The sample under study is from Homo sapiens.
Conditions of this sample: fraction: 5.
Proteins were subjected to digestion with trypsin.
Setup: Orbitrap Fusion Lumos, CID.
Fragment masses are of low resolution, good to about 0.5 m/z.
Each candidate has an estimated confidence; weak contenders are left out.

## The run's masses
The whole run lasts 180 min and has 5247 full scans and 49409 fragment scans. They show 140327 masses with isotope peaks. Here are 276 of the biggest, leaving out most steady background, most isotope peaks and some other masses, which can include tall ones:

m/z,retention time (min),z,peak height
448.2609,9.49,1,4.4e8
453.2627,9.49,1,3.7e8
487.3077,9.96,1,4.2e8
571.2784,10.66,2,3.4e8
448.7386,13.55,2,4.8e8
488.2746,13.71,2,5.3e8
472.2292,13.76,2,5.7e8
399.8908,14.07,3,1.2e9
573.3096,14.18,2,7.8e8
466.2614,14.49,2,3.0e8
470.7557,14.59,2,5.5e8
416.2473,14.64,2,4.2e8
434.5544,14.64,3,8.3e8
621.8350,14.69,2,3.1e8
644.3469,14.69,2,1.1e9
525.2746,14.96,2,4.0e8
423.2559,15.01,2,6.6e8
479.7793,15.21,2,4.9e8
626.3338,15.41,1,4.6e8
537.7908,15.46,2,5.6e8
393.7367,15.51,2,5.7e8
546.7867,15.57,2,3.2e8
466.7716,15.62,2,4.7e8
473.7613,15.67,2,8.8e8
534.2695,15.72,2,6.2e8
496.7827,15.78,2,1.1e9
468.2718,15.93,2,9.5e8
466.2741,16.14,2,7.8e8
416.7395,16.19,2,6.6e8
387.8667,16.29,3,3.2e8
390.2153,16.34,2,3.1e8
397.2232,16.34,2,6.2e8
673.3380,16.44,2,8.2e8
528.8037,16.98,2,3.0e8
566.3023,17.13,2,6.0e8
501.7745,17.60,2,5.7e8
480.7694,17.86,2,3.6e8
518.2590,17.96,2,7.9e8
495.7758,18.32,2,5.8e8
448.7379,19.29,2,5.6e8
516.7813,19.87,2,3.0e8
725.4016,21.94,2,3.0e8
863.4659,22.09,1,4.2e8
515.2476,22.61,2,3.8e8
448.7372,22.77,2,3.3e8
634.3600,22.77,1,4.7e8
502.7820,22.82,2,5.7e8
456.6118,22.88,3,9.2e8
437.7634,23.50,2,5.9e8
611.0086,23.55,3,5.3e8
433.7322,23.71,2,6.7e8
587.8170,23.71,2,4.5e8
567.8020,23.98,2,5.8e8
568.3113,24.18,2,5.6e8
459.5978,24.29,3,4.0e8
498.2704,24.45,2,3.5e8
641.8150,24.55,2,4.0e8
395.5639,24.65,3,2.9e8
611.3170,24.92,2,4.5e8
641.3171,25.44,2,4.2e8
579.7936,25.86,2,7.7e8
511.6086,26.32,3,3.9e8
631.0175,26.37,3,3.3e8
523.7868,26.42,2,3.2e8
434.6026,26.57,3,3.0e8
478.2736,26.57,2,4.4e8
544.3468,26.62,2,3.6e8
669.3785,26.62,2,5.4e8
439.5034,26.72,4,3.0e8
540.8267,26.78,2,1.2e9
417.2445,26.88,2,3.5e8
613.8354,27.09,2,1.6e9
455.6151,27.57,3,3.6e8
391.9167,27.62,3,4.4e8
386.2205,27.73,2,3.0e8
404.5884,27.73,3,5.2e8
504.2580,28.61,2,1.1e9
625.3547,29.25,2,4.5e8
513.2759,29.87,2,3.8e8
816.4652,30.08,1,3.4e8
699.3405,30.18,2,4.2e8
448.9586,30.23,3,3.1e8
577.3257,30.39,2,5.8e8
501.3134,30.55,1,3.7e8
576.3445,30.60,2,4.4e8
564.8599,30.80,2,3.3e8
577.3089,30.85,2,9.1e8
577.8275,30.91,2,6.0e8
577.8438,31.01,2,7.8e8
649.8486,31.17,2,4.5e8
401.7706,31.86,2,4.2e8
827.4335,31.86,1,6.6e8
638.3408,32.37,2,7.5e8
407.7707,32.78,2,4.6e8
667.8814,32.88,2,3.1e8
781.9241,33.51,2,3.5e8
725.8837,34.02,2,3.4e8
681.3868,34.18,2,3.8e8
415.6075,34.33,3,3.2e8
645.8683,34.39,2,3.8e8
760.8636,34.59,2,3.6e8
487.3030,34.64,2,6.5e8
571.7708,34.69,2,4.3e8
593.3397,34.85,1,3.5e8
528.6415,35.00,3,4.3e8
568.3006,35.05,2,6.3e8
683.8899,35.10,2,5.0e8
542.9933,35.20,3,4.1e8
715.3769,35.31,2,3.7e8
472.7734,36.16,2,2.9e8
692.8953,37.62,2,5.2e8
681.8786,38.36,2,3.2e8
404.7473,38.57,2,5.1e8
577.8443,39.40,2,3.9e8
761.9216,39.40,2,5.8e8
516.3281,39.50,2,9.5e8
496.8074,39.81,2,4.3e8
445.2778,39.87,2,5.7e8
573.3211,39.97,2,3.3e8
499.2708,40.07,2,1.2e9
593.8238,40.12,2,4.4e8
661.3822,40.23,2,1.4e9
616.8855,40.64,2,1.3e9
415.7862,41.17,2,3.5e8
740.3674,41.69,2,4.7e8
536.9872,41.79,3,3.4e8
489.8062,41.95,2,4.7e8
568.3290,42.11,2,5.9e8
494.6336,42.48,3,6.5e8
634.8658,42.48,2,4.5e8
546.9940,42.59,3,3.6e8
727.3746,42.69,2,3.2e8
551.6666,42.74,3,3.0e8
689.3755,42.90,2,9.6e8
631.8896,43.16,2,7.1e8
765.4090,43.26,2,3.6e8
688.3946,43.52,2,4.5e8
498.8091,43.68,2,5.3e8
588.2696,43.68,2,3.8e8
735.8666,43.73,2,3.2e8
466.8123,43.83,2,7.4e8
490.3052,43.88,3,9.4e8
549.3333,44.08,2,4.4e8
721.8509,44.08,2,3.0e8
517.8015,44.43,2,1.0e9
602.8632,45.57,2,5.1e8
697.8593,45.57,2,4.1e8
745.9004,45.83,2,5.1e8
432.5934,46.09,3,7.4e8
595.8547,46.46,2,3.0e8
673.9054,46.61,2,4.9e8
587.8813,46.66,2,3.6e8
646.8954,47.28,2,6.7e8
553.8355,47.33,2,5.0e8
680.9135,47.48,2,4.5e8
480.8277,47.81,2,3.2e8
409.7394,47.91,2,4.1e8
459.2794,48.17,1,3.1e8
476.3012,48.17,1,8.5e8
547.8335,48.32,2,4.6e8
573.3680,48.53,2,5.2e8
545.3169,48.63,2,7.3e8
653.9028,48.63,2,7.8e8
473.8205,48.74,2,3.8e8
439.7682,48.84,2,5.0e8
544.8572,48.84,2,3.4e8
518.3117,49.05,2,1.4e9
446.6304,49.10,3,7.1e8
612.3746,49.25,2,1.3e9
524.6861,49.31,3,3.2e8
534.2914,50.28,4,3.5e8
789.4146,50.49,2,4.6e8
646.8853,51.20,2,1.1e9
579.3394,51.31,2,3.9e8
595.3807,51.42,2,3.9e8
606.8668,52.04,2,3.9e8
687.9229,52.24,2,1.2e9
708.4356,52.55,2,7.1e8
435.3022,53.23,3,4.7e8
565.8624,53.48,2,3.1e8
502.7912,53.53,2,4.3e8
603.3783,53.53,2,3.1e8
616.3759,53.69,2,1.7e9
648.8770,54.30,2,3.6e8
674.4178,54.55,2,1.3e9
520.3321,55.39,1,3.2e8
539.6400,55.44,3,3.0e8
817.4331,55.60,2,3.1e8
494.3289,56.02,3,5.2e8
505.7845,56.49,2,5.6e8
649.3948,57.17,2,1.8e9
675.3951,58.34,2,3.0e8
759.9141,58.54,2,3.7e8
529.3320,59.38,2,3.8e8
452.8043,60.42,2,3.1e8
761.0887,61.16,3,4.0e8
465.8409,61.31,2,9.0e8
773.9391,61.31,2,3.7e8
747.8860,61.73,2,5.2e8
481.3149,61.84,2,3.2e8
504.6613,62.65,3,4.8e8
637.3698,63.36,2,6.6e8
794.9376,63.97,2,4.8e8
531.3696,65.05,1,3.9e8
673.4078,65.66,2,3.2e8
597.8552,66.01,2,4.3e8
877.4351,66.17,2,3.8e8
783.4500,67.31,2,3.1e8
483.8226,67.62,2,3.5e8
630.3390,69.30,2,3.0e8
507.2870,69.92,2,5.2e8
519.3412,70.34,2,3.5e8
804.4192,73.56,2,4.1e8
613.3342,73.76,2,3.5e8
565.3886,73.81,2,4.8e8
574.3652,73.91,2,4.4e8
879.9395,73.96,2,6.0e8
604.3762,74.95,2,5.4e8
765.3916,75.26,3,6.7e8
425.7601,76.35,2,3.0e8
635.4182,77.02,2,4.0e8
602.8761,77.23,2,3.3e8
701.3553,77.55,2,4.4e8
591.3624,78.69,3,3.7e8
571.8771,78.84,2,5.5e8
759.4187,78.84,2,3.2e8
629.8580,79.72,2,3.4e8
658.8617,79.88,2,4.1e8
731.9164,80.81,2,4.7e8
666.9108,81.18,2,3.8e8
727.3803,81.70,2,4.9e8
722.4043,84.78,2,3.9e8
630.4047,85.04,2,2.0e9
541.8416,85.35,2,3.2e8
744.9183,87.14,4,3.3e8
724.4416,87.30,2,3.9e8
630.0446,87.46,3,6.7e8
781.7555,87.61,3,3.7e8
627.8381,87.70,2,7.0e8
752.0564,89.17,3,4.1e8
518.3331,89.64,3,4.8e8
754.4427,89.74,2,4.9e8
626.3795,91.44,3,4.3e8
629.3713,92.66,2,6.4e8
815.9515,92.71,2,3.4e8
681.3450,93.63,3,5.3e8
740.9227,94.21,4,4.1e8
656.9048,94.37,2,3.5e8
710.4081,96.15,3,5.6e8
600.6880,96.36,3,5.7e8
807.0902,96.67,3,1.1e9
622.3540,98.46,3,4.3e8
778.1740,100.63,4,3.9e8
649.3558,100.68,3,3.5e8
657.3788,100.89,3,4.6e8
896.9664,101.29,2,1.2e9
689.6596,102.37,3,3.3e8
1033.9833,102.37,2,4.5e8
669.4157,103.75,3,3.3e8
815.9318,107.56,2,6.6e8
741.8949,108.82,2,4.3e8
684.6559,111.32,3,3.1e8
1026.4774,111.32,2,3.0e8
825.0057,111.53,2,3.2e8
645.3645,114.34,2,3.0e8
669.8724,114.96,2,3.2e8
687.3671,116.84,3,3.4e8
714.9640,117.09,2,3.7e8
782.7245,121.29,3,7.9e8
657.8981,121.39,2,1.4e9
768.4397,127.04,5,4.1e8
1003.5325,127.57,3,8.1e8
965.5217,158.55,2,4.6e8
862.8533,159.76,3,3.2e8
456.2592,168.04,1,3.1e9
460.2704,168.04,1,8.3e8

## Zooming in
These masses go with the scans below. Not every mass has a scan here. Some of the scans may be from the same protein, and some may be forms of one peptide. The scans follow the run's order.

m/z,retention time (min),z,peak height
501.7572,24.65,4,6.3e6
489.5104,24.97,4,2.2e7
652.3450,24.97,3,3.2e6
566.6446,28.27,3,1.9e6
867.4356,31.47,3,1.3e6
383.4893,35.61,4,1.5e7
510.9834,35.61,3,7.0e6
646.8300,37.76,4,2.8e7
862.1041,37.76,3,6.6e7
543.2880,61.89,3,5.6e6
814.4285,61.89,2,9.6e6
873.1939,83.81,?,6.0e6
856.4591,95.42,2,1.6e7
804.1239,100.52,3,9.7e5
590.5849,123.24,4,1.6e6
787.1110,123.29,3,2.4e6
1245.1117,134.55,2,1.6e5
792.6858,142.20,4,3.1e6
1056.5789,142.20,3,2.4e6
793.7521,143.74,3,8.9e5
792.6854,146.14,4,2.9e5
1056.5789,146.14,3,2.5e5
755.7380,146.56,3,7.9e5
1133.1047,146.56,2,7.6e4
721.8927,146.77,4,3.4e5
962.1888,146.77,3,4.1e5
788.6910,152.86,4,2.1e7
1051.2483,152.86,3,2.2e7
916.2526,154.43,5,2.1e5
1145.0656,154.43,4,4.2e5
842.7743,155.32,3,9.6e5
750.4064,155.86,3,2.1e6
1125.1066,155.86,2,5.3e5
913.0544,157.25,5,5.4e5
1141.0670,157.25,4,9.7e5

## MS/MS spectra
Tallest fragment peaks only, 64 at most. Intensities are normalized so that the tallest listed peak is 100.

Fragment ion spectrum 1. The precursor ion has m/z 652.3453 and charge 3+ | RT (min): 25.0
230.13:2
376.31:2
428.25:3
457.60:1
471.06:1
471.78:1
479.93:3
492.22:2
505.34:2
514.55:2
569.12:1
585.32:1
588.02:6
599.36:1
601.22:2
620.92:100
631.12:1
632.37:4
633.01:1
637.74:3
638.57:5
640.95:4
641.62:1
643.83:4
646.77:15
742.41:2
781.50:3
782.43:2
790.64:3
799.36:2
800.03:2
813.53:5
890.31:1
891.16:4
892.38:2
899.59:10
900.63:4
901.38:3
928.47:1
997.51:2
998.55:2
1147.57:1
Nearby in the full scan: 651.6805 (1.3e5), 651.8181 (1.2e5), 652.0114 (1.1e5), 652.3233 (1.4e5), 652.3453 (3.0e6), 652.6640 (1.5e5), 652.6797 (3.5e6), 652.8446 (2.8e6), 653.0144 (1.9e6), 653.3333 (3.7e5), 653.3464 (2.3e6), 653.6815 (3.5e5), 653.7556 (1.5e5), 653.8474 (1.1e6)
Putative peptide: [+229.1629]-RRGETESEEFEK[+229.1629] [90%]
Source protein: Caldesmon (CALD1, Q05682)
Matched peaks:
376.31,y1
479.93,b6++
588.02,b8++
646.77,precursor-H2O+++
781.50,y4
782.43,y4 iso1
790.64,b11++
997.51,y6
998.55,y6 iso1

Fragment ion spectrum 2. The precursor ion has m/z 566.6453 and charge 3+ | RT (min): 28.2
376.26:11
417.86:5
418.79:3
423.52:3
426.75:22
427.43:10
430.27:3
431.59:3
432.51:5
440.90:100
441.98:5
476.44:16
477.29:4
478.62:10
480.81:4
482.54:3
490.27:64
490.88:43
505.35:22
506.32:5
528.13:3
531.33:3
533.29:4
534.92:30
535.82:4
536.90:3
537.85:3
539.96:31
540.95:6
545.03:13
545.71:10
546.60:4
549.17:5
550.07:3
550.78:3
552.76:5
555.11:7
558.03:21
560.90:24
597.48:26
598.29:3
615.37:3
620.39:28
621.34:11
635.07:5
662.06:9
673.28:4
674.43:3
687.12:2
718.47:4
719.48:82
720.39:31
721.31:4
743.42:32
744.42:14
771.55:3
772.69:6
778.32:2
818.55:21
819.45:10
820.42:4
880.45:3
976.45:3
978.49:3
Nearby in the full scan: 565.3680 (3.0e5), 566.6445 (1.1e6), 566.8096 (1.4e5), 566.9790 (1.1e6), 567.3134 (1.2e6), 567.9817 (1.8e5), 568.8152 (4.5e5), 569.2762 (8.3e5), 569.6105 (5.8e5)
Putative peptide: [+229.1629]-AEANQHVVDEK[+229.1629] [99%]
Source protein: Regulator of G-protein signaling 19 (RGS19, P49795)
Matched peaks:
376.26,y1
430.27,b2
440.90,b6++
478.62,y6++
490.27,b7++
505.35,y2
506.32,y2 iso1
539.96,b8++
560.90,precursor-H2O+++
597.48,b9++
615.37,b4
620.39,y3
621.34,y3 iso1
635.07,y9++
662.06,b10++
719.48,y4
720.39,y4 iso1
743.42,b5
744.42,b5 iso1
818.55,y5
819.45,y5 iso1
880.45,b6

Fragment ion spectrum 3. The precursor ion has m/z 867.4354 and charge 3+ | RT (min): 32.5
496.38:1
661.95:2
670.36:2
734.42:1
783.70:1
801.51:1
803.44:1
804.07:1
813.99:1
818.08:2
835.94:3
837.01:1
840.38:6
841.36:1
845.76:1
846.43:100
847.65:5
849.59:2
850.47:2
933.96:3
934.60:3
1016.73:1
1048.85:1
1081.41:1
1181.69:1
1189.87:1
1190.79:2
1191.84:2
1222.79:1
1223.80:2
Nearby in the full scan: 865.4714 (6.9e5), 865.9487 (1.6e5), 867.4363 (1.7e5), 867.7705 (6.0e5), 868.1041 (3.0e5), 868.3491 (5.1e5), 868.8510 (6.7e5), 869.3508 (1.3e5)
Putative peptide: [+229.1629]-M[+15.9949]QNDTAENETTEK[+229.1629]EEK[+229.1629] [90%]
Source protein: Caldesmon (CALD1, Q05682)
Matched peaks:
933.96,y12++

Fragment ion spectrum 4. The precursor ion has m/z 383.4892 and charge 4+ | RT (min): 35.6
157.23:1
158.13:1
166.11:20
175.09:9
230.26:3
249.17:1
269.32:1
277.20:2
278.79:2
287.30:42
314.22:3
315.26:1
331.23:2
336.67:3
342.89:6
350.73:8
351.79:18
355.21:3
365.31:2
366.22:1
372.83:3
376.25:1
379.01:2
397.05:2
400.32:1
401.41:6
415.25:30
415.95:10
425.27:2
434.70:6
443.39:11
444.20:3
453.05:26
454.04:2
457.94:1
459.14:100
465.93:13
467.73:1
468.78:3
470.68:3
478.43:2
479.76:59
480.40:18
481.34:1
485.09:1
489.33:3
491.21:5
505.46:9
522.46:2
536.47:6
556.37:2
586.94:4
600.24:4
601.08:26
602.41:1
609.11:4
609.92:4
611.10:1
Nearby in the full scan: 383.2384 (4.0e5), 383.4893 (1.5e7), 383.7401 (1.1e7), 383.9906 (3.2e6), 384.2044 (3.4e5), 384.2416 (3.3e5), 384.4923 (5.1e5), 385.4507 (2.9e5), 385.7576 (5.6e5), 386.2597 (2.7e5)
Putative peptide: [+229.1629]-LK[+229.1629]EEIERR [99%]
Source protein: Caldesmon (CALD1, Q05682)
Matched peaks:
166.11,y2++
175.09,y1
287.30,y4++
314.22,y2-NH3
351.79,y5++
415.25,b3++
453.05,b7+++
479.76,b4++
536.47,b5++
601.08,b6++

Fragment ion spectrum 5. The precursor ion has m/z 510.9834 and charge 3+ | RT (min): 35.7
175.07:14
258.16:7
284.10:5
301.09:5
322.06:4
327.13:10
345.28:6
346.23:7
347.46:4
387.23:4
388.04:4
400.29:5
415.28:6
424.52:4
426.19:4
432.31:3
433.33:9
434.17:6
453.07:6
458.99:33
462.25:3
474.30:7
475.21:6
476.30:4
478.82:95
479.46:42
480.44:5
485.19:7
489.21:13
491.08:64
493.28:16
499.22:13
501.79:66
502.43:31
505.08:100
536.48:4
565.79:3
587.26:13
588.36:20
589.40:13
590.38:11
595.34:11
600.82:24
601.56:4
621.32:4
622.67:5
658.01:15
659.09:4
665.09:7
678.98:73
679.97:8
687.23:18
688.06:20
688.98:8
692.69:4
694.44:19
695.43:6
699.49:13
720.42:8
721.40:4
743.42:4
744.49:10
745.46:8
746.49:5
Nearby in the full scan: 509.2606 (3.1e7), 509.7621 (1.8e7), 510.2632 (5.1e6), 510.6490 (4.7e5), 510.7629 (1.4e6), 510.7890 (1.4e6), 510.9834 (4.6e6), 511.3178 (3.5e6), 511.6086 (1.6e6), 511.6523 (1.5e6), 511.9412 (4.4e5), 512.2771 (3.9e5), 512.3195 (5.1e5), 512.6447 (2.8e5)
The same neutral mass as scan 4, in a different charge state and at about the same time. The peaks in common include that scan's b5++, b6++ and y1.
Putative peptide: [+229.1629]-LK[+229.1629]EEIERR [99%]
Source protein: Caldesmon (CALD1, Q05682)
Matched peaks:
175.07,y1
505.08,precursor-H2O+++
536.48,b5++
595.34,y7++
600.82,b6++
678.98,b7++

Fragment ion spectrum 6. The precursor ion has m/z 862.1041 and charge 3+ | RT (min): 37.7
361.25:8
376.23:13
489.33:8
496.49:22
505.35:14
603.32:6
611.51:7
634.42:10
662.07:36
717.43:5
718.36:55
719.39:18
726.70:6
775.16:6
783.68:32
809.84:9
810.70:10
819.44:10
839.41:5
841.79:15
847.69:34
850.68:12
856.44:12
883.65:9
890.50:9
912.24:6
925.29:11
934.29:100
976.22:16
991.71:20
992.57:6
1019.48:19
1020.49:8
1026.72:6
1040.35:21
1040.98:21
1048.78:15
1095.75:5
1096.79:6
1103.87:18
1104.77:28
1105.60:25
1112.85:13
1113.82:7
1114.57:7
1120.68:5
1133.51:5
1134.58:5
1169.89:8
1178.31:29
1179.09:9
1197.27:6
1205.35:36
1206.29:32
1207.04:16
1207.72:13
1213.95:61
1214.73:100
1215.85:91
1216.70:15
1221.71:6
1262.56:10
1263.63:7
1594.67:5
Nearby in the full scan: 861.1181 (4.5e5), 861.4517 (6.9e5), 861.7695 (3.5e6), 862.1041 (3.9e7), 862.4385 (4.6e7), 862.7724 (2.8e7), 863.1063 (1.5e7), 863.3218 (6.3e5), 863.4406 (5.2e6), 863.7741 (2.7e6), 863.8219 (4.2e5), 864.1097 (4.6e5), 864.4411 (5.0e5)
Putative peptide: [+229.1629]-MQNDTAENETTEK[+229.1629]EEK[+229.1629] [99%]
Source protein: Caldesmon (CALD1, Q05682)
Matched peaks:
361.25,b1
376.23,y1
489.33,b2
496.49,y4++
505.35,y2
603.32,b3
611.51,y6++
634.42,y3
662.07,y7++
717.43,y8-H2O++
718.36,b4
719.39,b4 iso1
726.70,y8++
783.68,y9++
819.44,b5
847.69,y10++
856.44,precursor-H2O+++
883.65,y11++
890.50,b6
934.29,y12++
976.22,b13++
991.71,y4 or y13++
1019.48,b7
1020.49,b7 iso1
1040.98,b14++
1048.78,y14++
1112.85,y15++
1120.68,y5
1133.51,b8
1221.71,y6
1262.56,b9
1263.63,b9 iso1

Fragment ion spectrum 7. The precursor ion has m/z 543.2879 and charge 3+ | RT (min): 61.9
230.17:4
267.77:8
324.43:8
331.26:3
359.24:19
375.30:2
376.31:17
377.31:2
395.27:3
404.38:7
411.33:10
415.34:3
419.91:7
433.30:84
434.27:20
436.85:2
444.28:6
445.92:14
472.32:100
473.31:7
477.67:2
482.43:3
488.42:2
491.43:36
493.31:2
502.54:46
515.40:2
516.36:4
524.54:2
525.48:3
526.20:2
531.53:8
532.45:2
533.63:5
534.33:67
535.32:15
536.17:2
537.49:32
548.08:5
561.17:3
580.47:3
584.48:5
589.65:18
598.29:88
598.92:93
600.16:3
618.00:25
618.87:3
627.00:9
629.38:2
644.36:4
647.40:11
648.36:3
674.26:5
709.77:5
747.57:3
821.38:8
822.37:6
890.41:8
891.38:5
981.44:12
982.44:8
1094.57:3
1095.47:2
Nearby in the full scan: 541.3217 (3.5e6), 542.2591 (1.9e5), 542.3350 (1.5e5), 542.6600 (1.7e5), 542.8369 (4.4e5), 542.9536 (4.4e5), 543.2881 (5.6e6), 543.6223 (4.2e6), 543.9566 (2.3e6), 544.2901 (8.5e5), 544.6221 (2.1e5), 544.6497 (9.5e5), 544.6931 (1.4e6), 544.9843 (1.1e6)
Putative peptide: [+229.1629]-DQGSGFC[+57.0215]ITGK[+229.1629] [99%]
Source protein: HBS1-like protein (HBS1L, Q9Y450)
Matched peaks:
267.77,y3++
359.24,y1-NH3
376.31,y1
377.31,y1 iso1
395.27,y5-H2O++
404.38,y5++
411.33,b6++
415.34,y2-H2O
433.30,y2
434.27,y2 iso1
491.43,b7++
516.36,y3-H2O
534.33,y3
535.32,y3 iso1
537.49,precursor-H2O+++
598.29,b9++
618.00,b10-H2O++
627.00,b10++
647.40,y4
648.36,y4 iso1
674.26,b5
821.38,b6
981.44,b7
982.44,b7 iso1
1094.57,b8
1095.47,b8 iso1

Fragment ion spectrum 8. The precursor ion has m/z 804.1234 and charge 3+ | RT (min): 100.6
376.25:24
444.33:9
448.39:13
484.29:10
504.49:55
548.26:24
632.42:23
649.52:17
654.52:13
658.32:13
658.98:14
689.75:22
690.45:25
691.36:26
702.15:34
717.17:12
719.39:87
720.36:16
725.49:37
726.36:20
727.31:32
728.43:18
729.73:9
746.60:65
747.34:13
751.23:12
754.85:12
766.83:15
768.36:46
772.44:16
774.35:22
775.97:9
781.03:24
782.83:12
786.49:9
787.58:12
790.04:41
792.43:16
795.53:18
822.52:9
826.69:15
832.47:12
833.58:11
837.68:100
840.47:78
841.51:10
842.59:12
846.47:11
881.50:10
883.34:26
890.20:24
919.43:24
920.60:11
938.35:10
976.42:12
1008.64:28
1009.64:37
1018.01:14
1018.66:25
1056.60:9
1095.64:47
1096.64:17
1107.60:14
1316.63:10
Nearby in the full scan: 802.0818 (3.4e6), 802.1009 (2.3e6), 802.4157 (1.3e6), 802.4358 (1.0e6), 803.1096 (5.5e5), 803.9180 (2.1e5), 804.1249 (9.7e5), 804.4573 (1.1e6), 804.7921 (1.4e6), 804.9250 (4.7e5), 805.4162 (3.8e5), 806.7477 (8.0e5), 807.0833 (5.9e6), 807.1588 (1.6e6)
Putative peptide: [+229.1629]-TPEVAPALSPDALSISQQK[+229.1629] [99%]
Source protein: Transport and Golgi organization protein 6 homolog (TANGO6, Q9C0B7)
Matched peaks:
376.25,y1
504.49,y2
548.26,b9++
632.42,y3
654.52,b11++
658.32,y10++
702.15,y11++
719.39,y4
720.36,y4 iso1
727.31,b5
728.43,b5 iso1
746.60,b13++
781.03,b14-H2O++
790.04,b14++
832.47,y5
837.68,b15-H2O++
842.59,y14++
846.47,b15++
890.20,b16++
919.43,y6
920.60,y6 iso1
1008.64,b8
1018.01,b18++
1095.64,b9
1096.64,b9 iso1

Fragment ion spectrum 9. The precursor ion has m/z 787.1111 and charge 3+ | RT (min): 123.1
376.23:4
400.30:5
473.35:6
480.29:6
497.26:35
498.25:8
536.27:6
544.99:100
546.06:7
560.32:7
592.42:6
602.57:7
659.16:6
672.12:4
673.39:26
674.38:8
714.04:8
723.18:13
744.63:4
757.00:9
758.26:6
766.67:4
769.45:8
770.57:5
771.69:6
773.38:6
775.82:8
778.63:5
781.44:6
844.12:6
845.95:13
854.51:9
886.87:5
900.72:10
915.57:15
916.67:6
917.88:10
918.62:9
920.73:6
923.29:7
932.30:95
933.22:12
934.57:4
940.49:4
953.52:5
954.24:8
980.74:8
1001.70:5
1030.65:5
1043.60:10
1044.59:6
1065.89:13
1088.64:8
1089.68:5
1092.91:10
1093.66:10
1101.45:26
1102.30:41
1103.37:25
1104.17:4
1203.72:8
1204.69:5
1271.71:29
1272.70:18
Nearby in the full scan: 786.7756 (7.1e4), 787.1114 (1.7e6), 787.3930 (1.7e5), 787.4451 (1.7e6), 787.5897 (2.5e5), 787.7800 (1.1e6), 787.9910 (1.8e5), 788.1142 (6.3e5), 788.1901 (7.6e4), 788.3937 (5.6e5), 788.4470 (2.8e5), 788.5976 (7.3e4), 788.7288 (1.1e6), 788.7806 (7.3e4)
Putative peptide: [+229.1629]-GLC[+57.0215]LLEQIDSFK[+229.1629]PPQR [99%]
Source protein: HBS1-like protein (HBS1L, Q9Y450)
Matched peaks:
480.29,y4-NH3
497.26,y4
498.25,y4 iso1
544.99,y7++
560.32,b3
602.57,y8++
673.39,b4
674.38,b4 iso1
714.04,y10-H2O++
723.18,y10++
844.12,y12++
854.51,y5
900.72,y13++
915.57,b6
916.67,b6 iso1
932.30,b12++
980.74,y14++ or b13++
1001.70,y6
1043.60,b7
1044.59,b7 iso1
1088.64,y7
1089.68,y7 iso1
1203.72,y8
1204.69,y8 iso1
1271.71,b9
1272.70,b9 iso1

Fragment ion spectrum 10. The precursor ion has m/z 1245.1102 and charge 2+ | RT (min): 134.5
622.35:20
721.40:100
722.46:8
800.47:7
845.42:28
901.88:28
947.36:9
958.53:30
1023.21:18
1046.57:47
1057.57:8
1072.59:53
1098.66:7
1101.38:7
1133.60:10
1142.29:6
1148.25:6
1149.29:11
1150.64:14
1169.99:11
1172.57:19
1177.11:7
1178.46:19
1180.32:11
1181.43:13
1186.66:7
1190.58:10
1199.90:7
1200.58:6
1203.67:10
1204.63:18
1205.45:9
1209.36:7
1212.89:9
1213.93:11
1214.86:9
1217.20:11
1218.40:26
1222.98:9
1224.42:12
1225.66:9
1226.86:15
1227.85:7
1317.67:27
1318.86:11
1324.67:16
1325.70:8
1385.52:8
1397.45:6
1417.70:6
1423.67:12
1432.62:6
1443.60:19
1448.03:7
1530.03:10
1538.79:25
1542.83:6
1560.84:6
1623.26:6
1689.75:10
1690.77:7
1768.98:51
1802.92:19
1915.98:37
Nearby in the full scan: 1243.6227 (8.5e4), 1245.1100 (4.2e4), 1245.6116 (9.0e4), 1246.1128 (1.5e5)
Putative peptide: [+229.1629]-DNYVPEVSALDQEIIEVDPD [99%]
Source protein: Small ribosomal subunit protein eS17 (RPS17, P08708)
Matched peaks:
622.35,b3
721.40,b4
722.46,b4 iso1
947.36,b6
1046.57,b7
1057.57,y9
1133.60,b8
1172.57,y10
1186.66,b9-H2O
1204.63,b9
1205.45,b9 iso1
1317.67,b10
1318.86,b10 iso1
1432.62,b11
1443.60,y13
1560.84,b12
1689.75,b13
1690.77,b13 iso1
1768.98,y16
1802.92,b14
1915.98,b15

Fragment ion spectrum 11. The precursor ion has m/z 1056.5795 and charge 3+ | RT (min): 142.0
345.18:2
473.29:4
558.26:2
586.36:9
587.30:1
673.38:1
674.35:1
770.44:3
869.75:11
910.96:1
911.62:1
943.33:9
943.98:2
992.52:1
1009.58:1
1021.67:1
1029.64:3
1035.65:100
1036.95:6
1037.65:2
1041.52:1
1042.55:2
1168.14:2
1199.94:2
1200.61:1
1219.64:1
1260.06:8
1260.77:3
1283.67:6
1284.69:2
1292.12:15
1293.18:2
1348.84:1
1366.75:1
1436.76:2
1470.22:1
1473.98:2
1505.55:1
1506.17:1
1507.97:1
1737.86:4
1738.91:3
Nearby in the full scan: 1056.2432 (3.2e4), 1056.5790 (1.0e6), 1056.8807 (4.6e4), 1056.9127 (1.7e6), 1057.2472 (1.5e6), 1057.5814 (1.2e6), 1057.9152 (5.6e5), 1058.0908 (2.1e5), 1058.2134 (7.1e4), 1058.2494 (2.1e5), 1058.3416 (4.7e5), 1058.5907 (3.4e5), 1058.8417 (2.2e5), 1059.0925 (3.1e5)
Putative peptide: [+229.1629]-DQIPSPGLM[+15.9949]VFPK[+229.1629]PVTALEYTFSR [90%]
Source protein: Sodium/potassium-transporting ATPase subunit beta-3 (ATP1B3, P54709)
Matched peaks:
345.18,b1
473.29,b2
586.36,b3
587.30,b3 iso1
673.38,y5
770.44,b5
869.75,y13++
943.33,y14++ or b13++
1199.94,y19++
1292.12,y21++
1737.86,y13
1738.91,y13 iso1

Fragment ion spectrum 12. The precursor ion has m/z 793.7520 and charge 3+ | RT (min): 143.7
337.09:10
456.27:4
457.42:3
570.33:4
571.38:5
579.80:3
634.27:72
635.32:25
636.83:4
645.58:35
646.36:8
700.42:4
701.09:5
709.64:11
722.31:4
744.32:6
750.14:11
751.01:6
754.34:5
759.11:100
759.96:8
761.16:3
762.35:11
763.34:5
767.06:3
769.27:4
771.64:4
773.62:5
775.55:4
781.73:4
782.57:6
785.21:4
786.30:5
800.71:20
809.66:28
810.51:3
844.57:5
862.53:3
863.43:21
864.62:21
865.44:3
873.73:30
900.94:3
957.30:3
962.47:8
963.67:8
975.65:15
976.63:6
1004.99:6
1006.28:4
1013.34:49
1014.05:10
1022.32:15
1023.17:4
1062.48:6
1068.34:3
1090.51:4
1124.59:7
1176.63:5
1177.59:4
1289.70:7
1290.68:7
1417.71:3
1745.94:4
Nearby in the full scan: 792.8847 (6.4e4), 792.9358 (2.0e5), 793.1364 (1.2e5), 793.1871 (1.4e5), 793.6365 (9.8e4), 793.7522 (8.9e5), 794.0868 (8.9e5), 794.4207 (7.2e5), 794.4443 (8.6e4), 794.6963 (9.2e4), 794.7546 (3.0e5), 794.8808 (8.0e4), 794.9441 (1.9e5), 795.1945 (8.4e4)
Putative peptide: [+229.1629]-LLDFGSLSNLQVTQPTVGM[+15.9949]N [99%]
Source protein: Small ribosomal subunit protein eS17 (RPS17, P08708)
Matched peaks:
337.09,y3
456.27,b2
571.38,b3
634.27,y6
635.32,y6 iso1
645.58,b10++
709.64,b11++
744.32,y7-H2O
750.14,b12-H2O++
759.11,b12++
762.35,y7
763.34,y7 iso1
775.55,b5
800.71,b13-H2O++
809.66,b13++
844.57,b6-H2O
862.53,b6
863.43,y8
873.73,b14++
962.47,y9
963.67,b16-H2O++
975.65,b7
976.63,b7 iso1
1013.34,b17-H2O++
1022.32,b17++
1062.48,b8
1090.51,y10
1176.63,b9
1177.59,b9 iso1
1289.70,b10
1417.71,b11
1745.94,b14

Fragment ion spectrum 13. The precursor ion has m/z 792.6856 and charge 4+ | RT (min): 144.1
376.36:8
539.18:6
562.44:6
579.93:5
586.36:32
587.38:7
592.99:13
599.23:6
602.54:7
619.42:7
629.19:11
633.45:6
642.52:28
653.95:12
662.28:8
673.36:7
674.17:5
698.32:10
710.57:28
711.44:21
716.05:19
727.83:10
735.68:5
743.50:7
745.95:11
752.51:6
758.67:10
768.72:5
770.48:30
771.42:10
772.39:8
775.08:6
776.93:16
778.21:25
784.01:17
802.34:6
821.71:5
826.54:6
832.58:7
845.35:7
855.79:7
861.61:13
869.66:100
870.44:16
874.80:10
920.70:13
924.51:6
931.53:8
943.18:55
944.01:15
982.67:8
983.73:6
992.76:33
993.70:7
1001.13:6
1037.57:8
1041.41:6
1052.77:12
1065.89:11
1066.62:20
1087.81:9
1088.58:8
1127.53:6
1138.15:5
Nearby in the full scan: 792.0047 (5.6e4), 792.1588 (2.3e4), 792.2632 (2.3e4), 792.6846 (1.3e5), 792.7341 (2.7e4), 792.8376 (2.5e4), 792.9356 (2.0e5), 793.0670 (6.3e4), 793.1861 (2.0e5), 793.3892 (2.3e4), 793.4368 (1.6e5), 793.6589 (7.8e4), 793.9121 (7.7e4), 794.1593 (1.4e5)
Same neutral mass as scan 11, at another charge, but 2 min later. Shared peaks include scan 11's b3, b5, y5 and y13++.
Putative peptide: [+229.1629]-DQIPSPGLM[+15.9949]VFPK[+229.1629]PVTALEYTFSR [99%]
Source protein: Sodium/potassium-transporting ATPase subunit beta-3 (ATP1B3, P54709)
Matched peaks:
586.36,b3
587.38,b3 iso1
592.99,b9++
629.19,y14+++
642.52,y11++ or b10++
673.36,y5
716.05,b11++
752.51,b5-H2O
770.48,b5
771.42,b5 iso1
802.34,y6
869.66,y13++
924.51,b7
943.18,y14++ or b13++
992.76,y15++
1037.57,b8
1065.89,y16++

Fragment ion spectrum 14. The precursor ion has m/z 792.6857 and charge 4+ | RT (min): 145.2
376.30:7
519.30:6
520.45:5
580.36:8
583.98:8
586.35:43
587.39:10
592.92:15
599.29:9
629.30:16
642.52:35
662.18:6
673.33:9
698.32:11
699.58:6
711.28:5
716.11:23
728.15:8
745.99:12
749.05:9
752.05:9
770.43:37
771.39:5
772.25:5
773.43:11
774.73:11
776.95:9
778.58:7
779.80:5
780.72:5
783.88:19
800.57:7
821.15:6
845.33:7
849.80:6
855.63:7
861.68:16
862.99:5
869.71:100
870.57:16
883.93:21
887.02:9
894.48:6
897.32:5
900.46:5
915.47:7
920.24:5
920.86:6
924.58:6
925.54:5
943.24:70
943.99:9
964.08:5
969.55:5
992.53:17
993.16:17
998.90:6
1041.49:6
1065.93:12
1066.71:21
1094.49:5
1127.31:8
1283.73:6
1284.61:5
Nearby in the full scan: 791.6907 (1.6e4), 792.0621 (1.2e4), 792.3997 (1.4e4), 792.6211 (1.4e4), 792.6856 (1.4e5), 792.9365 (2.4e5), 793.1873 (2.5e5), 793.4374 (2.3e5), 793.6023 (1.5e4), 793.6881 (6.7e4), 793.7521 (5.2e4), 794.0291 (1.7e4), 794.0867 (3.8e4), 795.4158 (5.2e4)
Same precursor as scan 13. The peaks in common include scan 13's b7, b9++, b11++, y5, y13++, y14+++, y15++ and y16++.
Putative peptide: [+229.1629]-DQIPSPGLM[+15.9949]VFPK[+229.1629]PVTALEYTFSR [99%]
Source protein: Sodium/potassium-transporting ATPase subunit beta-3 (ATP1B3, P54709)
Matched peaks:
586.35,b3
587.39,b3 iso1
592.92,b9++
629.30,y14+++
642.52,y11++ or b10++
673.33,y5
716.11,b11++
749.05,y17+++
770.43,b5
771.39,b5 iso1
821.15,y12++
861.68,y21+++
869.71,y13++
915.47,y7
924.58,b7
943.24,y14++ or b13++
969.55,y8-NH3
992.53,y15++
1065.93,y16++
1127.31,b17++

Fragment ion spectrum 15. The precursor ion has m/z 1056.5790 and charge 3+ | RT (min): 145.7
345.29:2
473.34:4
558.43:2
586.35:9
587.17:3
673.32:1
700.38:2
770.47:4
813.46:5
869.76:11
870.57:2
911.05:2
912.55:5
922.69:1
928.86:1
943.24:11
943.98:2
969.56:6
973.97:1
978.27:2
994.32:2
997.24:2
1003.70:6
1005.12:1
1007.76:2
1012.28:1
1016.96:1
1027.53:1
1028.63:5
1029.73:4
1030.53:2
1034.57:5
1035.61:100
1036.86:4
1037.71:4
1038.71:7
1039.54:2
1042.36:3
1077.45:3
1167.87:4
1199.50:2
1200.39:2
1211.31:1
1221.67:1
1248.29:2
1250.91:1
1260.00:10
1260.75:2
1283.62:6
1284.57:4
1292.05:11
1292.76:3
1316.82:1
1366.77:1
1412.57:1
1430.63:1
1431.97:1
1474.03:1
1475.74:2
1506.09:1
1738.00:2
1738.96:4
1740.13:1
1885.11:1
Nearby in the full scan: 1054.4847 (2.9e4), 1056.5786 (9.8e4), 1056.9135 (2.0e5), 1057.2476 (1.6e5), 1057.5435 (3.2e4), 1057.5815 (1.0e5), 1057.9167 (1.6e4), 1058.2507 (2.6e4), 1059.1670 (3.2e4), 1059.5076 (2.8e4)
The same neutral mass as scan 14, in a different charge state. Shared peaks include that scan's b3, b5 and y13++.
Putative peptide: [+229.1629]-DQIPSPGLM[+15.9949]VFPK[+229.1629]PVTALEYTFSR [90%]
Source protein: Sodium/potassium-transporting ATPase subunit beta-3 (ATP1B3, P54709)
Matched peaks:
473.34,b2
586.35,b3
587.17,b3 iso1
770.47,b5
869.76,y13++
943.24,y14++ or b13++
969.56,y8-NH3
1248.29,b19++
1292.05,y21++
1738.00,y13

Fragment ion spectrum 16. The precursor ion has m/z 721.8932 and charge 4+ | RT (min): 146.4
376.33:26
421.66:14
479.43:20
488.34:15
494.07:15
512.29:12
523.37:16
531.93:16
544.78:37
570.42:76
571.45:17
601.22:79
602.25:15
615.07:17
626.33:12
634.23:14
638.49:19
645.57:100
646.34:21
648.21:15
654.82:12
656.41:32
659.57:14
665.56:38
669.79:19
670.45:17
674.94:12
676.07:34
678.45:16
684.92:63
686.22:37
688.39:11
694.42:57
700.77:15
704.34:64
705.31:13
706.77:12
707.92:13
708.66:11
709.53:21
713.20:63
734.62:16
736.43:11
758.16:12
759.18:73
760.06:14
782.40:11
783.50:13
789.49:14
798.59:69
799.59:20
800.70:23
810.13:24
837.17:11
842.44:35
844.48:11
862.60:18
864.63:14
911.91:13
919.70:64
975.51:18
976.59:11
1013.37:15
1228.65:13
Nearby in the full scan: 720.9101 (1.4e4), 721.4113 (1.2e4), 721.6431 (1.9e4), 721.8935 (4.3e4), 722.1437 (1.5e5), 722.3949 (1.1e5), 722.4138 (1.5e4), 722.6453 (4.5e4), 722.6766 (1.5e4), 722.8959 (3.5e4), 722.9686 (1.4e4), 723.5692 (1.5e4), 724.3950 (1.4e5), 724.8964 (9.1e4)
Against scan 12, the neutral mass is about 505.31 Da heavier. The peaks in common include that scan's b6, b7, b11++ and b12++. Moved by the same mass: scan 12's y3 to 842.44 (y5 here).
Putative peptide: [+229.1629]-LLDFGSLSNLQVTQPTVGM[+15.9949]N[+0.9840]FK[+229.1629] [98%]
Source protein: Small ribosomal subunit protein eS17 (RPS17, P08708)
Matched peaks:
376.33,y1
523.37,y2
570.42,y8++
638.49,y3
684.92,y10++
709.53,b11++
734.62,y11++
759.18,b12++
798.59,y12++
800.70,b13-H2O++
842.44,y5
844.48,b6-H2O
862.60,b6
864.63,b14-H2O++
911.91,y14++
975.51,b7
976.59,b7 iso1

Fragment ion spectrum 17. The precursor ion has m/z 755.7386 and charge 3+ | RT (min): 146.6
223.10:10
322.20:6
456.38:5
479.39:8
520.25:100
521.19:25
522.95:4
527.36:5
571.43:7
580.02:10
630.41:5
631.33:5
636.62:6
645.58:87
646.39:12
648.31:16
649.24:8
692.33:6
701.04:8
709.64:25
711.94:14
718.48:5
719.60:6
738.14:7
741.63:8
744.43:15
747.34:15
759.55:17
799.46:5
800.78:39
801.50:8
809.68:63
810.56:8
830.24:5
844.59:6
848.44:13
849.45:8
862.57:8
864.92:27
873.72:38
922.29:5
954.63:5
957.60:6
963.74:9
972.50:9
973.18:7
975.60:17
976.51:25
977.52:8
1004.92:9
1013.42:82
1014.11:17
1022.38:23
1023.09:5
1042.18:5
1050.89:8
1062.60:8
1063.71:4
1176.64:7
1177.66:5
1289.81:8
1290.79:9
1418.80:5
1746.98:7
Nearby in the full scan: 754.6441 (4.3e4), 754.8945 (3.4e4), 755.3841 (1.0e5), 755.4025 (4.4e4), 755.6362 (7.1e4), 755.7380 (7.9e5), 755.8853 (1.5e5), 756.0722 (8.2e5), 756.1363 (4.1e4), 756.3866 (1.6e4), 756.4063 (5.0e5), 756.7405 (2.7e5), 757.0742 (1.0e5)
Compared with scan 12, this peptide measures about 114.04 Da lighter. Recurring here: scan 12's b8, b9, b10, b10++, b11++, b13++, b14++ and b17++. Shifted by that mass: scan 12's y3 to 223.10 (y2 here), y6 to 520.25 (y5 here), y7 to 648.31 (y6 here), y9 to 848.44 (y8 here), y10 to 976.51 (y9 here).
Putative peptide: [+229.1629]-LLDFGSLSNLQVTQPTVGM[+15.9949] [90%] or [+229.1629]-LLDFGSLSNLQTVQPTVGM[+15.9949] [5%]
The order of two neighbouring residues is in doubt.
Source protein: Small ribosomal subunit protein eS17 (RPS17, P08708)
Matched peaks (top candidate):
223.10,y2
322.20,y3
456.38,b2
520.25,y5
521.19,y5 iso1
571.43,b3
580.02,b9-H2O++
630.41,y6-H2O
645.58,b10++
648.31,y6
649.24,y6 iso1
709.64,b11++
718.48,b4
800.78,b13-H2O++
809.68,b13++
844.59,b6-H2O
848.44,y8
849.45,y8 iso1
862.57,b6
873.72,b14++
922.29,b15++
957.60,b7-H2O
963.74,b16-H2O++
972.50,b16++
975.60,b7
976.51,y9
977.52,y9 iso1
1013.42,b17-H2O++
1022.38,b17++
1050.89,b18++
1062.60,b8
1063.71,b8 iso1
1176.64,b9
1177.66,b9 iso1
1289.81,b10
1290.79,y12

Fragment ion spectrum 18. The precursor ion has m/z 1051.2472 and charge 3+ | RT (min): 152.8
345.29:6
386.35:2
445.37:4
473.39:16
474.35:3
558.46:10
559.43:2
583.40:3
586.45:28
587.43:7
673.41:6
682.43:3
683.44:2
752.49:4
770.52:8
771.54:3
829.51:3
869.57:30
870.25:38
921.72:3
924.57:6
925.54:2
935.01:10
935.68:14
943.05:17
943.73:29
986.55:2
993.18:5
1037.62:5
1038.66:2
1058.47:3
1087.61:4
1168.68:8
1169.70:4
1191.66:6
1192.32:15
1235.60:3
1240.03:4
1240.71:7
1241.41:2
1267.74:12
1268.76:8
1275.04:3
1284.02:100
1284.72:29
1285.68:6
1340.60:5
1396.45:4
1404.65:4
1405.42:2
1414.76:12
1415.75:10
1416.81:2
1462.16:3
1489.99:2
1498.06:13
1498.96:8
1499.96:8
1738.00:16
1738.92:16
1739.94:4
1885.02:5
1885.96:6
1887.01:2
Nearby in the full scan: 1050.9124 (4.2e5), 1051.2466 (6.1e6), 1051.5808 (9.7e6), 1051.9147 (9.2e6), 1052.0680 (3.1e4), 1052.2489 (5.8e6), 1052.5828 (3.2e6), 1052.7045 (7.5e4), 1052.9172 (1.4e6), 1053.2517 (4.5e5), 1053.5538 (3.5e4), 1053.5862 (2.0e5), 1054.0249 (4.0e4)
Against scan 13, the neutral mass is about 15.99 Da lighter. Shared peaks include scan 13's b3, b5, b7, b8, y5 and y13++.
Putative peptide: [+229.1629]-DQIPSPGLMVFPK[+229.1629]PVTALEYTFSR [99%]
Source protein: Sodium/potassium-transporting ATPase subunit beta-3 (ATP1B3, P54709)
Matched peaks:
345.29,b1
445.37,a2
473.39,b2
474.35,b2 iso1
558.46,a3
586.45,b3
587.43,b3 iso1
673.41,y5
752.49,b5-H2O
770.52,b5
771.54,b5 iso1
869.57,y13++
924.57,b7
925.54,b7 iso1
935.01,b13++
943.05,y14++
986.55,y8
1037.62,b8
1038.66,b8 iso1
1087.61,y9
1191.66,y19++
1267.74,b10
1268.76,b10 iso1
1284.02,y21++
1340.60,y22++
1414.76,b11
1415.75,b11 iso1
1738.00,y13
1738.92,y13 iso1
1885.02,y14
1885.96,y14 iso1

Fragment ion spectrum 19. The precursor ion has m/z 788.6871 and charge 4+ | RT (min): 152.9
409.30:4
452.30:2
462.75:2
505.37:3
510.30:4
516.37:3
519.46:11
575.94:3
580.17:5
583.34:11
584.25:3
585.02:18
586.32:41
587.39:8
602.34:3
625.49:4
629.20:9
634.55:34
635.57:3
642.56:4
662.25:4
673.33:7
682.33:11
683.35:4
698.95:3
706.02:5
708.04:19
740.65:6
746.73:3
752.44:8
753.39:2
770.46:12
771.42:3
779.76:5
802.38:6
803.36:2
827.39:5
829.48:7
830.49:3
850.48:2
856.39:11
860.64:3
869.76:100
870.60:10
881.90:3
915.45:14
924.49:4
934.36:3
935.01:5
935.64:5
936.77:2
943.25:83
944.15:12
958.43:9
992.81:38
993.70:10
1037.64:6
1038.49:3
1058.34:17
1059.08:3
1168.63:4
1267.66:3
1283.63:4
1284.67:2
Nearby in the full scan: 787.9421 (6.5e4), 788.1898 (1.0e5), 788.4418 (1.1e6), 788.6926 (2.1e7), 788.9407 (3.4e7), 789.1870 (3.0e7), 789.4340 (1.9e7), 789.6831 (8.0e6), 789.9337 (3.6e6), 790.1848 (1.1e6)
Same neutral mass as scan 18, in a different charge state and at about the same time. Recurring here: scan 18's b3, b5, b7, b8, b10, y5, y13++ and y14++.
Putative peptide: [+229.1629]-DQIPSPGLMVFPK[+229.1629]PVTALEYTFSR [99%]
Source protein: Sodium/potassium-transporting ATPase subunit beta-3 (ATP1B3, P54709)
Matched peaks:
409.30,y3
510.30,y4
519.46,b8++
585.02,b9++ or y10-H2O++
586.32,b3
587.39,b3 iso1
629.20,y14+++
634.55,b10++
673.33,y5
708.04,b11++
752.44,b5-H2O
770.46,b5
771.42,b5 iso1
802.38,y6
803.36,y6 iso1
856.39,y21+++
869.76,y13++
915.45,y7
924.49,b7
943.25,y14++
992.81,y15++
1037.64,b8
1038.49,b8 iso1
1058.34,y16++
1267.66,b10
1283.63,y11
1284.67,y11 iso1

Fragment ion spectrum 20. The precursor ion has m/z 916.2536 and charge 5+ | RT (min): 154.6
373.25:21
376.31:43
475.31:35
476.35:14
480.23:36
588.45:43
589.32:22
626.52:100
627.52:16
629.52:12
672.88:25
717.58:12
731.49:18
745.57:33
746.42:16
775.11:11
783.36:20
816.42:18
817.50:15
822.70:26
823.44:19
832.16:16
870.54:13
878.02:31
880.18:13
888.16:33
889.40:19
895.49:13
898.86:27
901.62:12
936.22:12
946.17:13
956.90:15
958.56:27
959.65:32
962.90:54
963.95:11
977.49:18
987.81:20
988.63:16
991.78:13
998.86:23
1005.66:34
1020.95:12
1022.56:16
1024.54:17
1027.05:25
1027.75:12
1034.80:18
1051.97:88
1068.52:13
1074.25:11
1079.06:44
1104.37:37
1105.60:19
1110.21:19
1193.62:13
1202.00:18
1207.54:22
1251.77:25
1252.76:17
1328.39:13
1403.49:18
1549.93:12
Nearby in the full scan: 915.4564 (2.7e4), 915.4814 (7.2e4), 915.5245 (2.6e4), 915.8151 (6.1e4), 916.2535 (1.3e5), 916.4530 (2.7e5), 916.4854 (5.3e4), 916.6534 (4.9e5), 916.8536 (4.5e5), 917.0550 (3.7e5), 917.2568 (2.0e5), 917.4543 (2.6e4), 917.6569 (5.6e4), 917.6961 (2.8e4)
Putative peptide: [+229.1629]-GPVYVAC[+57.0215]QFPISLLQAC[+57.0215]SGM[+15.9949]NDPDFGYSQGNPC[+57.0215]ILVK[+229.1629] [90%]
Source protein: Sodium/potassium-transporting ATPase subunit beta-3 (ATP1B3, P54709)
Matched peaks:
376.31,y1
475.31,y2
476.35,y2 iso1
588.45,y3
589.32,y3 iso1
626.52,b9++
629.52,y9++
672.88,y10++
745.57,b5
746.42,b5 iso1
816.42,b6
888.16,b14++
958.56,y6 or b7-H2O
962.90,y15++
1104.37,b8
1251.77,b9
1252.76,b9 iso1
1549.93,y26-H2O++

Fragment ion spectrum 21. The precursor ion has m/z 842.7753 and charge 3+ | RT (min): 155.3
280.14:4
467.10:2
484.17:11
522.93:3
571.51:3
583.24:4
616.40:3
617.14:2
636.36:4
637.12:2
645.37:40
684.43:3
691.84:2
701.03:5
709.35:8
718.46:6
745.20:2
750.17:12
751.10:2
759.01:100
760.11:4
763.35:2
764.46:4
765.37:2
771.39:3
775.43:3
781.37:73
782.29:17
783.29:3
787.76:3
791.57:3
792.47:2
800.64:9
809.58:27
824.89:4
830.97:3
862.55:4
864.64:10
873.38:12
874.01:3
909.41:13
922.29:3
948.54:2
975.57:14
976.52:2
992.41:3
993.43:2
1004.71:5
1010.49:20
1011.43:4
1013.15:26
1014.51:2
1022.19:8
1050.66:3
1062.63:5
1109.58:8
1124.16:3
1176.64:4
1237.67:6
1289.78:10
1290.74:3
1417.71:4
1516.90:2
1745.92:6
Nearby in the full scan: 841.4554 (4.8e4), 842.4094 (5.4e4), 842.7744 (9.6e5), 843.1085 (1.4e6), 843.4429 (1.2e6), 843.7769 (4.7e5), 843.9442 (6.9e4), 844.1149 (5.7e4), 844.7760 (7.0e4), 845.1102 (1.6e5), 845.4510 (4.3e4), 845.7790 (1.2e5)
Compared with scan 12, the neutral mass is about 147.07 Da heavier. The peaks in common include scan 12's b10++, b11, b11++, b12++, b13++, b14, b14++ and b17++. Moved by the same mass: that scan's y3 to 484.17 (y4 here), y6 to 781.37 (y7 here), y7 to 909.41 (y8 here), y8 to 1010.49 (y9 here), y9 to 1109.58 (y10 here).
Putative peptide: [+229.1629]-LLDFGSLSNLQVTQPTVGM[+15.9949]NF [99%]
Source protein: Small ribosomal subunit protein eS17 (RPS17, P08708)
Matched peaks:
280.14,y2
484.17,y4
571.51,b3
583.24,y5
636.36,b10-H2O++
645.37,b10++
684.43,y6
709.35,b11++
718.46,b4
750.17,b12-H2O++
759.01,b12++
763.35,y7-H2O
775.43,b5
781.37,y7
782.29,y7 iso1
800.64,b13-H2O++
809.58,b13++
862.55,b6
864.64,b14-H2O++
873.38,b14++
909.41,y8
975.57,b7
976.52,b7 iso1
992.41,y9-H2O
1010.49,y9
1011.43,y9 iso1
1013.15,b17-H2O++
1022.19,b17++
1050.66,b18++
1062.63,b8
1109.58,y10
1124.16,b19++
1176.64,b9
1237.67,y11
1289.78,b10
1290.74,b10 iso1
1417.71,b11
1516.90,b12
1745.92,b14

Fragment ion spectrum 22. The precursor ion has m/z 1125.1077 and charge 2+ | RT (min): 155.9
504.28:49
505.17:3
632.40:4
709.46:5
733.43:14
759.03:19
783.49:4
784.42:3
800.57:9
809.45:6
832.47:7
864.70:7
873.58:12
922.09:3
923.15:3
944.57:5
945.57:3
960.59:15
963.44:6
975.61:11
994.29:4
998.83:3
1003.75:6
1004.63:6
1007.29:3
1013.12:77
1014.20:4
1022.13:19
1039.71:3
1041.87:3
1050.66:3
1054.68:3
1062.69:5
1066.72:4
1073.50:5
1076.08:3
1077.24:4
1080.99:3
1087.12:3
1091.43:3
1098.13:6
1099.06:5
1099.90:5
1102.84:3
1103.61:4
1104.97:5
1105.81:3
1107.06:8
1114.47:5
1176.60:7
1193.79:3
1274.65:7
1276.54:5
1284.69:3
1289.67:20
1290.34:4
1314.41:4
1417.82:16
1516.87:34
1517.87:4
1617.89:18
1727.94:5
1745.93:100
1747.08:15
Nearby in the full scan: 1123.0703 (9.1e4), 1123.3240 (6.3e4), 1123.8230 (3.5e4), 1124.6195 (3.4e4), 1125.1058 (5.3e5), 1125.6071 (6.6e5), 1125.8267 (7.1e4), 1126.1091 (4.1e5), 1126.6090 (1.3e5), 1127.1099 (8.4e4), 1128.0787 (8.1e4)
Relative to scan 17, this peptide measures about 15.99 Da lighter. The peaks in common include that scan's b7, b8, b9 and b10. Moved by the same mass: that scan's y5 to 504.28, y6 to 632.40, y8 to 832.47, y9 to 960.59, y12 to 1274.65.
Putative peptide: [+229.1629]-LLDFGSLSNLQVTQPTVGM [90%]
Source protein: Small ribosomal subunit protein eS17 (RPS17, P08708)
Matched peaks:
504.28,y5
505.17,y5 iso1
632.40,y6
733.43,y7
832.47,y8
960.59,y9
975.61,b7
1062.69,b8
1073.50,y10
1176.60,b9
1274.65,y12
1289.67,b10
1417.82,b11
1516.87,b12
1517.87,b12 iso1
1617.89,b13
1727.94,b14-H2O
1745.93,b14
1747.08,b14 iso1

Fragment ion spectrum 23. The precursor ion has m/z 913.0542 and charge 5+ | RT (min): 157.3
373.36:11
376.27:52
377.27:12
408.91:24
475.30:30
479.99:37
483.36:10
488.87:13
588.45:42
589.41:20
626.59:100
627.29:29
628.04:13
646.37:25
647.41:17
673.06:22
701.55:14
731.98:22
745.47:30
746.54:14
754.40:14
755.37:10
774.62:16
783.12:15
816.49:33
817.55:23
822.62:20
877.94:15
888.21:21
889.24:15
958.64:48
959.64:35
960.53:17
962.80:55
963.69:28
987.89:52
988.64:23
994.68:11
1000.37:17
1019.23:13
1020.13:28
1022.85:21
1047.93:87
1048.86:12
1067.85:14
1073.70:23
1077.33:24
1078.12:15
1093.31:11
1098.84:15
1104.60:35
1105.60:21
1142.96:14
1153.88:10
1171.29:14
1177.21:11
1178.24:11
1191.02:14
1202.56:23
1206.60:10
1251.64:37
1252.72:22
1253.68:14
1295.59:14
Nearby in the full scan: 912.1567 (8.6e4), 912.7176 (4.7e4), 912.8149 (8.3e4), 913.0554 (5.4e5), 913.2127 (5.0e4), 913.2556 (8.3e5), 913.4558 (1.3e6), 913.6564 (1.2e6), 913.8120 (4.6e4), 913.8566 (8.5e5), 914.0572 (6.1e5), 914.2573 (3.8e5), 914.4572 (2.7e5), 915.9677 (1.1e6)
Against scan 20, this peptide measures about 16.00 Da lighter. The peaks in common include scan 20's b6, b8, b9, y1, y2, y3, y10++ and y15++.
Putative peptide: [+229.1629]-GPVYVAC[+57.0215]QFPISLLQAC[+57.0215]SGMNDPDFGYSQGNPC[+57.0215]ILVK[+229.1629] [99%]
Source protein: Sodium/potassium-transporting ATPase subunit beta-3 (ATP1B3, P54709)
Matched peaks:
376.27,y1
377.27,y1 iso1
475.30,y2
479.99,y6++
483.36,b3
588.45,y3
589.41,y3 iso1
646.37,b4
673.06,y10++
701.55,y4
745.47,b5
746.54,b5 iso1
754.40,y11++
783.12,y12++
816.49,b6
958.64,y6
959.64,y6 iso1
962.80,y15++
1020.13,y16++
1104.60,b8
1105.60,b8 iso1
1171.29,y19++
1251.64,b9
1252.72,b9 iso1

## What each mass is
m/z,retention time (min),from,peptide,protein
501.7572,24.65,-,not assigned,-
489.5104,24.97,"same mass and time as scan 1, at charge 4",[+229.1629]-RRGETESEEFEK[+229.1629],CALD1
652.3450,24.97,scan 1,[+229.1629]-RRGETESEEFEK[+229.1629],CALD1
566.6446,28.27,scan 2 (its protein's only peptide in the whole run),[+229.1629]-AEANQHVVDEK[+229.1629],RGS19 (rests on one peptide)
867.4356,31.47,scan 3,[+229.1629]-M[+15.9949]QNDTAENETTEK[+229.1629]EEK[+229.1629],CALD1
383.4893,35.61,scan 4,[+229.1629]-LK[+229.1629]EEIERR,CALD1
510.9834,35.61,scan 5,[+229.1629]-LK[+229.1629]EEIERR,CALD1
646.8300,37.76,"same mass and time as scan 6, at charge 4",[+229.1629]-MQNDTAENETTEK[+229.1629]EEK[+229.1629],CALD1
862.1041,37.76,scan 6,[+229.1629]-MQNDTAENETTEK[+229.1629]EEK[+229.1629],CALD1
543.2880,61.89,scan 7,[+229.1629]-DQGSGFC[+57.0215]ITGK[+229.1629],HBS1L
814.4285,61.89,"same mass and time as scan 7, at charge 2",[+229.1629]-DQGSGFC[+57.0215]ITGK[+229.1629],HBS1L
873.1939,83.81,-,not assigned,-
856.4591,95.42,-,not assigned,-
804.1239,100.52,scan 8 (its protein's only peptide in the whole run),[+229.1629]-TPEVAPALSPDALSISQQK[+229.1629],TANGO6 (rests on one peptide)
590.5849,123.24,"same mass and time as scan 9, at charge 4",[+229.1629]-GLC[+57.0215]LLEQIDSFK[+229.1629]PPQR,HBS1L
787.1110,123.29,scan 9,[+229.1629]-GLC[+57.0215]LLEQIDSFK[+229.1629]PPQR,HBS1L
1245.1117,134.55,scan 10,[+229.1629]-DNYVPEVSALDQEIIEVDPD,RPS17
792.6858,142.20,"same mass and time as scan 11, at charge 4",[+229.1629]-DQIPSPGLM[+15.9949]VFPK[+229.1629]PVTALEYTFSR,ATP1B3
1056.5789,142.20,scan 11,[+229.1629]-DQIPSPGLM[+15.9949]VFPK[+229.1629]PVTALEYTFSR,ATP1B3
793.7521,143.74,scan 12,[+229.1629]-LLDFGSLSNLQVTQPTVGM[+15.9949]N,RPS17
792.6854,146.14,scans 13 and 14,[+229.1629]-DQIPSPGLM[+15.9949]VFPK[+229.1629]PVTALEYTFSR,ATP1B3
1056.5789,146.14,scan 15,[+229.1629]-DQIPSPGLM[+15.9949]VFPK[+229.1629]PVTALEYTFSR,ATP1B3
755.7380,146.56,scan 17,[+229.1629]-LLDFGSLSNLQVTQPTVGM[+15.9949],RPS17
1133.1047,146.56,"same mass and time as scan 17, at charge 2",[+229.1629]-LLDFGSLSNLQVTQPTVGM[+15.9949],RPS17
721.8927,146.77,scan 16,[+229.1629]-LLDFGSLSNLQVTQPTVGM[+15.9949]N[+0.9840]FK[+229.1629],RPS17
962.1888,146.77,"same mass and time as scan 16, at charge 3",[+229.1629]-LLDFGSLSNLQVTQPTVGM[+15.9949]N[+0.9840]FK[+229.1629],RPS17
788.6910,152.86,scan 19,[+229.1629]-DQIPSPGLMVFPK[+229.1629]PVTALEYTFSR,ATP1B3
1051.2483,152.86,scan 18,[+229.1629]-DQIPSPGLMVFPK[+229.1629]PVTALEYTFSR,ATP1B3
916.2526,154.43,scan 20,[+229.1629]-GPVYVAC[+57.0215]QFPISLLQAC[+57.0215]SGM[+15.9949]NDPDFGYSQGNPC[+57.0215]ILVK[+229.1629],ATP1B3
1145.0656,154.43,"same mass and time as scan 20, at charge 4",[+229.1629]-GPVYVAC[+57.0215]QFPISLLQAC[+57.0215]SGM[+15.9949]NDPDFGYSQGNPC[+57.0215]ILVK[+229.1629],ATP1B3
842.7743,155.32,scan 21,[+229.1629]-LLDFGSLSNLQVTQPTVGM[+15.9949]NF,RPS17
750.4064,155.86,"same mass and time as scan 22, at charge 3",[+229.1629]-LLDFGSLSNLQVTQPTVGM,RPS17
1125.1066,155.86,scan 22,[+229.1629]-LLDFGSLSNLQVTQPTVGM,RPS17
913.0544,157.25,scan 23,[+229.1629]-GPVYVAC[+57.0215]QFPISLLQAC[+57.0215]SGMNDPDFGYSQGNPC[+57.0215]ILVK[+229.1629],ATP1B3
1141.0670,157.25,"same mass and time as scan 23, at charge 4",[+229.1629]-GPVYVAC[+57.0215]QFPISLLQAC[+57.0215]SGMNDPDFGYSQGNPC[+57.0215]ILVK[+229.1629],ATP1B3

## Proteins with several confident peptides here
- Scans 1, 3, 4, 5 and 6: 3 peptides of Caldesmon (CALD1, Q05682). These scans cover residues 137-152, 542-553 and 604-611 of its 793 residues.
- Scans 7 and 9: 2 peptides of HBS1-like protein (HBS1L, Q9Y450). These scans cover residues 467-482 and 498-508 of its 684 residues.
- Scans 10, 12, 16, 17, 21 and 22: 5 peptides of Small ribosomal subunit protein eS17 (RPS17, P08708). These scans cover residues 82-101 and 108-129 of its 135 residues.
- Scans 11, 13, 14, 15, 18, 19, 20 and 23: 2 peptides of Sodium/potassium-transporting ATPase subunit beta-3 (ATP1B3, P54709). These scans cover residues 74-97 and 138-174 of its 279 residues.